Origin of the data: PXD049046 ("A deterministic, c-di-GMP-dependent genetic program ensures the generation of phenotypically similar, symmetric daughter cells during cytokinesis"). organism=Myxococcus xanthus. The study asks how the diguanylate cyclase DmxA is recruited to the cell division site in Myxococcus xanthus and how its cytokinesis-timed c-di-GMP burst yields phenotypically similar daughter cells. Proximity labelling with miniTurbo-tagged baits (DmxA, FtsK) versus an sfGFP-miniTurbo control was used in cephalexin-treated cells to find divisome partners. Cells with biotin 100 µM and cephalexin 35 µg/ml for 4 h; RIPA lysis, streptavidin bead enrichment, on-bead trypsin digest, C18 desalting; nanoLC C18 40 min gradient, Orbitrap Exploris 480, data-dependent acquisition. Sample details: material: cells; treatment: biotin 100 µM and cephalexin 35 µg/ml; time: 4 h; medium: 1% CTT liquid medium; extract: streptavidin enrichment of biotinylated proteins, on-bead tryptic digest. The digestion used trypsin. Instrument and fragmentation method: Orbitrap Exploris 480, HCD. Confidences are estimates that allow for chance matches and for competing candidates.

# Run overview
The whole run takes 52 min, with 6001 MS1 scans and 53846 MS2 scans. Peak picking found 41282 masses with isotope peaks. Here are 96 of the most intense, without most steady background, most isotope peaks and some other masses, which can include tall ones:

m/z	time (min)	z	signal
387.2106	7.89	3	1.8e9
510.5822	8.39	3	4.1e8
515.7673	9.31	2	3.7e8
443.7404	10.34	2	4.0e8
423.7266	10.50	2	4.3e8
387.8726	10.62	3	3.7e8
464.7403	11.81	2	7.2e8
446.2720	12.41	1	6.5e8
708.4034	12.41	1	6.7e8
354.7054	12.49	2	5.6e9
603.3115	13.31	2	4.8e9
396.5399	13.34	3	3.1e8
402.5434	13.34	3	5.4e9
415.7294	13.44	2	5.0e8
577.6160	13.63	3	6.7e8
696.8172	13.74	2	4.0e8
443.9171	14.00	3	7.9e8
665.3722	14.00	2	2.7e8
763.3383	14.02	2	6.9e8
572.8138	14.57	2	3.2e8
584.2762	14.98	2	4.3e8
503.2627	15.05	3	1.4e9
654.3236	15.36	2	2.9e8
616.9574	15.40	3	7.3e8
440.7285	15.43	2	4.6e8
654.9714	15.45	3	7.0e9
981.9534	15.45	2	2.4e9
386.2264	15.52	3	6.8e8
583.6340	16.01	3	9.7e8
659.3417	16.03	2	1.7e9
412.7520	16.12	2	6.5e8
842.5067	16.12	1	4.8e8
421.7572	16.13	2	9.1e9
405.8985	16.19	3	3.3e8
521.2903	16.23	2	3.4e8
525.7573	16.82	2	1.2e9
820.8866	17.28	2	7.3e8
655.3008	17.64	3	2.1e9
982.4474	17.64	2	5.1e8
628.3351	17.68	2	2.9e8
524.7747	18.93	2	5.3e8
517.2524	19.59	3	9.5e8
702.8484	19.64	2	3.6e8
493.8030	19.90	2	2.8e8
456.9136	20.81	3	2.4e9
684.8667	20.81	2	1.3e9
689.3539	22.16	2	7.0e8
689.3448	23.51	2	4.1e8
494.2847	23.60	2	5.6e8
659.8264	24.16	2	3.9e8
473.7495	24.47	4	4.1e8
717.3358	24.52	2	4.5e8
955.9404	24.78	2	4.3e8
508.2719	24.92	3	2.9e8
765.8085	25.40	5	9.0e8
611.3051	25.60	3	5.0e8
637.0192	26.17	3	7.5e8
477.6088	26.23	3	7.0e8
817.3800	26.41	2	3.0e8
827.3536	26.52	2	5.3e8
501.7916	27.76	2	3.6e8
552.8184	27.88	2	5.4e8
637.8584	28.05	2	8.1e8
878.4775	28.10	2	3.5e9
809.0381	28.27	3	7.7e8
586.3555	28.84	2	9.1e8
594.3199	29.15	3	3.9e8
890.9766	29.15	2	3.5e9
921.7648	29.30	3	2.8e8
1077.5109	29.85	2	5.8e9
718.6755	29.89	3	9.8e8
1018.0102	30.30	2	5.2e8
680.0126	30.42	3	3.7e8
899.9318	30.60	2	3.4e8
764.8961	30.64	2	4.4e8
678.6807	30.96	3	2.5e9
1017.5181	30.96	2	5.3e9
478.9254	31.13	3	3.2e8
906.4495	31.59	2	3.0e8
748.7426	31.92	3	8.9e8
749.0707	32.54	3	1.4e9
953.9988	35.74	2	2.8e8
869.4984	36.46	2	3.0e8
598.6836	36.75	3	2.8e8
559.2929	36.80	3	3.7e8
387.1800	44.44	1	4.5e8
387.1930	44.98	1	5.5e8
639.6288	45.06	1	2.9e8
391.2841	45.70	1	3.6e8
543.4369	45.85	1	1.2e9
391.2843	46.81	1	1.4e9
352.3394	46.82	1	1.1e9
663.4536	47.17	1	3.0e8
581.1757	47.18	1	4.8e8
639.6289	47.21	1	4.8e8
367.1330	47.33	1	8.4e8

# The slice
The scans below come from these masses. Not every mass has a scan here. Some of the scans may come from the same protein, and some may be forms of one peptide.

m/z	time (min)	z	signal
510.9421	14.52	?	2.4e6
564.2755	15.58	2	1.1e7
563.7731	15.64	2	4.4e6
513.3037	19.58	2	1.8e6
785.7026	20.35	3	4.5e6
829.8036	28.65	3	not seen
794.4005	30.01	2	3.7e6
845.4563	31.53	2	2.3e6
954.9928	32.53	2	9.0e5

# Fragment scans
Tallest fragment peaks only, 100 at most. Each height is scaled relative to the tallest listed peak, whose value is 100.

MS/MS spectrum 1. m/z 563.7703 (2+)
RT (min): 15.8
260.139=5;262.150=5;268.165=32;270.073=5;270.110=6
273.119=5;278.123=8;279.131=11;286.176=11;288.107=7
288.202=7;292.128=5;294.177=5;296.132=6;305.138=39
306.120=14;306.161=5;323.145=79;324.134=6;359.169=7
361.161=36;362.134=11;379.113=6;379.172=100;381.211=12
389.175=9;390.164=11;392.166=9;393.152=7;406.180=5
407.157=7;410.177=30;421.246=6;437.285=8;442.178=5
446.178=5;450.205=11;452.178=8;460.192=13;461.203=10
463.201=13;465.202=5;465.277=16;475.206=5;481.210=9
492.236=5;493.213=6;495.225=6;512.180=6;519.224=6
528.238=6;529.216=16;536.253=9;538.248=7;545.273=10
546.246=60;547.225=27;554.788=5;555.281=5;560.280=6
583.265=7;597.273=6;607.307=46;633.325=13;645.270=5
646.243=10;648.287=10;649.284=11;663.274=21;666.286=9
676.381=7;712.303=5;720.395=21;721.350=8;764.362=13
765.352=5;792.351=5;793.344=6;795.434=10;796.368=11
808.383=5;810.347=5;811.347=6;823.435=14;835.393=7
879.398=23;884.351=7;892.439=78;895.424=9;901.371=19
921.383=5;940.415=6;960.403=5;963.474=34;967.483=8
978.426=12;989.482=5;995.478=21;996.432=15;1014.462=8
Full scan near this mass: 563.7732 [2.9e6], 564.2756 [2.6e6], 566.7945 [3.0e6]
Fragment ions: 381.21 y3 | 607.31 y5 | 720.40 y6 | 892.44 y8 | 963.47 y9 | 292.13 b3 | 407.16 b4
ID: YAGDLPEYAK
Estimated probability: 70%
From: ABC transporter permease (HNV28_08830, A0A7Y4IGV9), if the peptide is right

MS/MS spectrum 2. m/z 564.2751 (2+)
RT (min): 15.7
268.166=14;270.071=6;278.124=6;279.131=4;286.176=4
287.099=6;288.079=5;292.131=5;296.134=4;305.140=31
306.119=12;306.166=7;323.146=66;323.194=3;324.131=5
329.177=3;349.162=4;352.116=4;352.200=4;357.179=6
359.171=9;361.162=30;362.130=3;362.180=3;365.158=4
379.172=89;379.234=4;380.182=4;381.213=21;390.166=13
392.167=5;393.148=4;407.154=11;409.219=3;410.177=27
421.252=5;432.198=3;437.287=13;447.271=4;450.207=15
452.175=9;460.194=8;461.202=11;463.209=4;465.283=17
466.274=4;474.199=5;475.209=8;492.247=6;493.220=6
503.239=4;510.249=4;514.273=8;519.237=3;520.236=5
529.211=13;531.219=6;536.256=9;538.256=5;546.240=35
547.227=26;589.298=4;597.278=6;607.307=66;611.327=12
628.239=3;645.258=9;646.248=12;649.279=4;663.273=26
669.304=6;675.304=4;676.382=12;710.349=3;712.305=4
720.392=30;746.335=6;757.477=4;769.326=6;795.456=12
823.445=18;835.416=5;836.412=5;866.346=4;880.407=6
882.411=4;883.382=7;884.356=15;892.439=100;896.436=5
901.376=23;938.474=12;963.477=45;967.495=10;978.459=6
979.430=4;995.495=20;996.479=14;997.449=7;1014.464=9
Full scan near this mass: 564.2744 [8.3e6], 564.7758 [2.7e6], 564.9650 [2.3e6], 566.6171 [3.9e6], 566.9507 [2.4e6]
Fragment ions: 381.21 y3 | 510.25 y4 | 607.31 y5 | 720.39 y6 | 835.42 y7 | 892.44 y8 | 963.48 y9 | 292.13 b3 | 407.15 b4 | 520.24 b5 | 746.34 b7 | 492.25 y4-H2O | 589.30 y5-H2O | 357.18 AGDL internal | 390.17 PEY internal | 461.20 PEYA internal | 836.41 y7 iso1
ID: YAGDLPEYAK isolated at M+1
Estimated probability: 99%
From: ABC transporter permease (HNV28_08830, A0A7Y4IGV9)

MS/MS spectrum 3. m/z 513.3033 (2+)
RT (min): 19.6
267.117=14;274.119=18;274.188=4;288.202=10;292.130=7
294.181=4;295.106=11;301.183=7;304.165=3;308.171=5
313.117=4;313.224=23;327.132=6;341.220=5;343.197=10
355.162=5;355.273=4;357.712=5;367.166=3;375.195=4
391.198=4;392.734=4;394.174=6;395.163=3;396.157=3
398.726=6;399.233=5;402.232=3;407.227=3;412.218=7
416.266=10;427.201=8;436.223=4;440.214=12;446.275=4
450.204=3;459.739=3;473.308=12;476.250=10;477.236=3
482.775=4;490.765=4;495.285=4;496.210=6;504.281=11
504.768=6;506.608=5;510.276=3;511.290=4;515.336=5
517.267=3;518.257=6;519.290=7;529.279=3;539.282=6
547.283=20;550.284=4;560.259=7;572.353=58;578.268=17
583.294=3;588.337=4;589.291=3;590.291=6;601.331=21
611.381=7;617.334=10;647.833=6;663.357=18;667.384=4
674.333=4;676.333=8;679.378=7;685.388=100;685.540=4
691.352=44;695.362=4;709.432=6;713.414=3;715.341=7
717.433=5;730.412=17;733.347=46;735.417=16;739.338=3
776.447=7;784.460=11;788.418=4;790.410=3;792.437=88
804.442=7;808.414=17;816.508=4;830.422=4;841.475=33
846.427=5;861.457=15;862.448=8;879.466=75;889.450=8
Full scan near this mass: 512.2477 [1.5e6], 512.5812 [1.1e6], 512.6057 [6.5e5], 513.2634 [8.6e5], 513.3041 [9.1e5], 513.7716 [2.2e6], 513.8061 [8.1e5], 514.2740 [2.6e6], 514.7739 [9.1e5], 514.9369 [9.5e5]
Fragment ions: 473.31 y5 | 588.34 y6 | 685.39 y7 | 343.20 y7++ | 784.46 y8 | 392.73 y8++ | 841.48 y9 | 341.22 b4 | 667.38 y7-H2O | 313.22 a4
ID: ALGVPDGGIVK
Estimated probability: 98%
From: ABC transporter permease (HNV28_08830, A0A7Y4IGV9)
Likely interfering peptide: FSGYGVQLR, 2+, precursor 513.77. Ions: 288.20 y2 | 292.13 b3 | 416.27 y3 | 572.35 y5 | 735.42 y6 | 739.34 b7 | 792.44 y7 | 879.47 y8

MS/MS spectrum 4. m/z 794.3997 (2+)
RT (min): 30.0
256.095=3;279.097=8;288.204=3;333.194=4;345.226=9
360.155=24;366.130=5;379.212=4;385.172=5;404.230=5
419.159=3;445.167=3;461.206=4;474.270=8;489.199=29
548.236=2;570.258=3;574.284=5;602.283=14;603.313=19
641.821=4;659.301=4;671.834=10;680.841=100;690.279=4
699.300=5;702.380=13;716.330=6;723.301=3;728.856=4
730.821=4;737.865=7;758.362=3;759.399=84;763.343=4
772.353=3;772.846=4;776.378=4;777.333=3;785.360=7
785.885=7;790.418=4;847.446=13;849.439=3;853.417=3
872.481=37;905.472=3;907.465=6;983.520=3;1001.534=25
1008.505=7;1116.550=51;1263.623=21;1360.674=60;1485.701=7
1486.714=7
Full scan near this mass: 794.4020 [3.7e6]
Fragment ions: 288.20 y2 | 345.23 y3 | 474.27 y4 | 603.31 y5 | 702.38 y6 | 759.40 y7 | 872.48 y8 | 1001.53 y9 | 1116.55 y10 | 1263.62 y11 | 1360.67 y12 | 680.84 y12++ | 737.87 y13++ | 716.33 b6 | 983.52 y9-H2O | 671.83 y12-H2O++ | 728.86 y13-H2O++ | 570.26 b5-NH3 | 699.30 b6-NH3 | 785.89 precursor-NH3++ | 360.16 PFD internal | 489.20 PFDE internal | 602.28 PFDEI internal | 659.30 PFDEIG internal
ID: INPFDEIGVEEGLR
Estimated probability: 90%
From: Electron transfer flavoprotein subunit beta (etfB, Q6ZZC3)

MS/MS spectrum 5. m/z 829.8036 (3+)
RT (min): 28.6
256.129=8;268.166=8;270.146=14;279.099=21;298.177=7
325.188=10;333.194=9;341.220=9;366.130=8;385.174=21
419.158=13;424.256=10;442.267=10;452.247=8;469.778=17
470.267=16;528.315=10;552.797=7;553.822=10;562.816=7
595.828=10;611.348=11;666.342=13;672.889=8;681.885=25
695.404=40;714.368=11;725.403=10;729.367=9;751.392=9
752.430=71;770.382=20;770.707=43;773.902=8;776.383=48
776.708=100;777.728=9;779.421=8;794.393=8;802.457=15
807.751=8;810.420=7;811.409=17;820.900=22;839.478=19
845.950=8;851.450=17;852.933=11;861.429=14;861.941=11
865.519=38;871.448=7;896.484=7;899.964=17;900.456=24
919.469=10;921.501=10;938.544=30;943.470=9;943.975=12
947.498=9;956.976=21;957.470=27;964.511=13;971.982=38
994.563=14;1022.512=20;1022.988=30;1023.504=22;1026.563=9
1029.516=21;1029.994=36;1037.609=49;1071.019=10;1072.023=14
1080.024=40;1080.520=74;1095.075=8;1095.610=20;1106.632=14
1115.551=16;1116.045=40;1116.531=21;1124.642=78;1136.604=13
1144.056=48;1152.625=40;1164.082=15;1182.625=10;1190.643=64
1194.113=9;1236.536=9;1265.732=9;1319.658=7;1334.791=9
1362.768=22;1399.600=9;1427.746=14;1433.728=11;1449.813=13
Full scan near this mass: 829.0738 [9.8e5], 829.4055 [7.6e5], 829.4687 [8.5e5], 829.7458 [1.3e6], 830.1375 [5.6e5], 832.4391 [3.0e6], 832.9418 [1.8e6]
Fragment ions: 695.40 y7 | 752.43 y8 | 865.52 y9 | 994.56 y10 | 1095.61 y11 | 1152.63 y12 | 1265.73 y13 | 1362.77 y14 | 681.89 y14++ | 1449.81 y15 | 725.40 y15++ | 470.27 b5 | 839.48 b8 | 938.54 b9 | 469.78 b9++ | 1037.61 b10 | 1124.64 b11 | 562.82 b11++ | 611.35 b12++ | 1334.79 b13 | 424.26 y9-H2O++ | 672.89 y14-H2O++ | 452.25 b5-H2O | 921.50 b9-NH3 | 1106.63 b11-H2O | 553.82 b11-H2O++ | 802.46 b16-H2O++ | 442.27 a5 | 268.17 PLG internal | 298.18 SPL internal
ID: VVVGDRVNVVSPLGTELGPSGPIPK isolated at M+1
Estimated probability: 99%
From: ABC transporter permease (HNV28_08830, A0A7Y4IGV9)

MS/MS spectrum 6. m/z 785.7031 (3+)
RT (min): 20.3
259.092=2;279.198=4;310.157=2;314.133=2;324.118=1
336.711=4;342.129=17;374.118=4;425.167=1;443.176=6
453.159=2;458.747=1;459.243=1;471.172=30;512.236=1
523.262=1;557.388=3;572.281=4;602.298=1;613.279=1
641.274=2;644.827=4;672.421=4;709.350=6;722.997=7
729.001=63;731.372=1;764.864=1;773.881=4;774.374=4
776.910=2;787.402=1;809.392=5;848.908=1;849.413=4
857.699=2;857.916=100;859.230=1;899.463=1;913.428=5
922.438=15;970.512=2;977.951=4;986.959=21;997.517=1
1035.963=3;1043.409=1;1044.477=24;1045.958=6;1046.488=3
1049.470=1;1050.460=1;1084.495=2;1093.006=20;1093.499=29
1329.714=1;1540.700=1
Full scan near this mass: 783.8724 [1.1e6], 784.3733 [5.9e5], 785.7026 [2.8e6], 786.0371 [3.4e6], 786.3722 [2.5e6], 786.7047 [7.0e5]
Fragment ions: 557.39 y4 | 279.20 y4++ | 672.42 y5 | 336.71 y5++ | 458.75 y7++ | 644.83 y11++ | 709.35 y12++ | 809.39 y14++ | 857.92 y15++ | 922.44 y16++ | 986.96 y17++ | 1044.48 y18++ | 1093.01 y19++ | 729.00 y19+++ | 512.24 b5 | 641.27 b6 | 899.46 y7-NH3 | 764.86 y13-H2O++ | 848.91 y15-H2O++ | 913.43 y16-H2O++ | 977.95 y17-H2O++ | 1035.96 y18-NH3++ | 1084.50 y19-NH3++ | 613.28 a6 | 259.09 EE internal | 324.12 PDE-H2O internal | 342.13 PDE internal | 374.12 DEE internal | 471.17 PDEE internal | 1093.50 y19++ iso1
ID: GLPDEEPAEESGVEEDDIIRR
Estimated probability: 99%
From: ABC transporter permease (HNV28_08830, A0A7Y4IGV9)

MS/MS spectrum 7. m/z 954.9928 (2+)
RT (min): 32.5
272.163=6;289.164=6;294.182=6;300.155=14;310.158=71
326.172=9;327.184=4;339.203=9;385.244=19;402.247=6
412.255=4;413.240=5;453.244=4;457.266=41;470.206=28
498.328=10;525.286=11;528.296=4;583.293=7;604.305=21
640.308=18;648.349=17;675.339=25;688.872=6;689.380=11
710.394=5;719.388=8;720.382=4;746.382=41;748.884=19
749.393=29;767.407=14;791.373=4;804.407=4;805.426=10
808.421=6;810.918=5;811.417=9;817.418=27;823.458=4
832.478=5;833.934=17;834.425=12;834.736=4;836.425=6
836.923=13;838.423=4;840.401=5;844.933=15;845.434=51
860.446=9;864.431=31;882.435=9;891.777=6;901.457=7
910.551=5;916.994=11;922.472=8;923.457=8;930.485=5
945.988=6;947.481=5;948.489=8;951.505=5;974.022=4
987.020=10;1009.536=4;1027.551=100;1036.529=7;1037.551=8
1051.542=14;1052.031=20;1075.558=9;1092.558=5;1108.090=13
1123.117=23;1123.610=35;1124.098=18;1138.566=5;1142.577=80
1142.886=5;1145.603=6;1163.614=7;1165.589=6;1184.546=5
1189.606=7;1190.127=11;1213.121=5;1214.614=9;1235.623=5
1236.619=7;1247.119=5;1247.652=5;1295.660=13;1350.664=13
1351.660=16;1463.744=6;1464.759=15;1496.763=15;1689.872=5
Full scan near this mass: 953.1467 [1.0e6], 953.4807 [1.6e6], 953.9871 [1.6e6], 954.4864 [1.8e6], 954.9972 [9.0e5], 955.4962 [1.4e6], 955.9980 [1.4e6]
Fragment ions: 289.16 y2 | 402.25 y3 | 604.31 y5 | 675.34 y6 | 746.38 y7 | 817.42 y8 | 930.49 y9 | 1027.55 y10 | 1142.58 y11 | 1496.76 y12 | 748.88 y12++ | 805.43 y13++ | 833.93 y14++ | 300.16 b3 | 413.24 b4 | 767.41 b5 | 882.44 b6 | 1092.56 b8 | 1163.61 b9 | 810.92 b14++ | 1009.54 y10-H2O | 749.39 b5-H2O | 864.43 b6-H2O | 1075.56 b8-NH3 | 1145.60 b9-H2O | 272.16 a3 | 385.24 a4 | 945.99 precursor-H2O++ | 326.17 DPL internal | 525.29 GLK[+226.0776] internal | 583.29 LK[+226.0776]D internal | 640.31 GLK[+226.0776]D internal | 811.42 b14++ iso1
ID: ELGLK[+226.0776]DPLAAASDLNR
Estimated probability: 90%
From: ABC transporter permease (HNV28_08830, A0A7Y4IGV9)

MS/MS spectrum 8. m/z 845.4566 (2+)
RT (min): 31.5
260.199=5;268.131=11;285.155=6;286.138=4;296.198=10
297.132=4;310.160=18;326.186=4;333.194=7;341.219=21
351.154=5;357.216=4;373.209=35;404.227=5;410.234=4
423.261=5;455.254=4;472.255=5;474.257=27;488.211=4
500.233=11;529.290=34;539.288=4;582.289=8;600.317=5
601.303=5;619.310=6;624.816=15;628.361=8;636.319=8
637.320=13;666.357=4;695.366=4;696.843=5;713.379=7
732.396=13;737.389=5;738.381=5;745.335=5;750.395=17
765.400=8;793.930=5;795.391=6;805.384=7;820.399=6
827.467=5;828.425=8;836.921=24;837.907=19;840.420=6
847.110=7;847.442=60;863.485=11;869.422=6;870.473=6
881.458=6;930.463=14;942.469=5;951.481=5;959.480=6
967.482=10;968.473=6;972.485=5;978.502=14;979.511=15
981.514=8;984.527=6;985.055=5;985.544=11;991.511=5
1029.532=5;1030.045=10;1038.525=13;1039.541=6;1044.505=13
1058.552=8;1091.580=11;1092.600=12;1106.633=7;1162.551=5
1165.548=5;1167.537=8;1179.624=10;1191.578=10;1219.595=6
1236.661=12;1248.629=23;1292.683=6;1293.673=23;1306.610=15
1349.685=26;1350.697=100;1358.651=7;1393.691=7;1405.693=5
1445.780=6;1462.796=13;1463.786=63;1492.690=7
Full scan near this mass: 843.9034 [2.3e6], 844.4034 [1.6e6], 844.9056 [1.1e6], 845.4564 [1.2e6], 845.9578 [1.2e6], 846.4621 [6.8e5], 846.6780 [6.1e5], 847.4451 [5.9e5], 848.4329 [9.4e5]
Fragment ions: 373.21 y3 | 474.26 y4 | 637.32 y5 | 750.40 y6 | 863.49 y7 | 978.50 y8 | 1091.58 y9 | 1292.68 y12 | 1349.69 y13 | 1462.80 y14 | 341.22 b3 | 455.25 b5 | 619.31 y5-H2O | 732.40 y6-H2O | 666.36 y13-H2O++ | 1445.78 y14-NH3 | 582.29 b7-NH3 | 695.37 b8-NH3 | 285.16 LGGG internal | 979.51 y8 iso1
ID: NILGGGSLDILYTPEK
Estimated probability: 99%
From: ABC transporter permease (HNV28_08830, A0A7Y4IGV9)

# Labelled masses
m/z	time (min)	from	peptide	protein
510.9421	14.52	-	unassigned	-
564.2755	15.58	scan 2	YAGDLPEYAK isolated at M+1	ABC transporter permease (A0A7Y4IGV9)
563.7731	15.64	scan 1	YAGDLPEYAK (uncertain)	ABC transporter permease (A0A7Y4IGV9), if the peptide is right
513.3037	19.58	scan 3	ALGVPDGGIVK	ABC transporter permease (A0A7Y4IGV9)
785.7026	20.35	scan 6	GLPDEEPAEESGVEEDDIIRR	ABC transporter permease (A0A7Y4IGV9)
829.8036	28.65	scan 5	VVVGDRVNVVSPLGTELGPSGPIPK isolated at M+1	ABC transporter permease (A0A7Y4IGV9)
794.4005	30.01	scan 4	INPFDEIGVEEGLR	etfB
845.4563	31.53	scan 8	NILGGGSLDILYTPEK	ABC transporter permease (A0A7Y4IGV9)
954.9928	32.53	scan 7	ELGLK[+226.0776]DPLAAASDLNR	ABC transporter permease (A0A7Y4IGV9)

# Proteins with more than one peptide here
- Scans 2, 3, 5, 6, 7 and 8: 6 peptides of ABC transporter permease (HNV28_08830, A0A7Y4IGV9). These scans cover residues 344-359, 416-425, 477-492, 497-517, 542-566 and 691-701 of its 789 residues. Scan 1 may belong here too.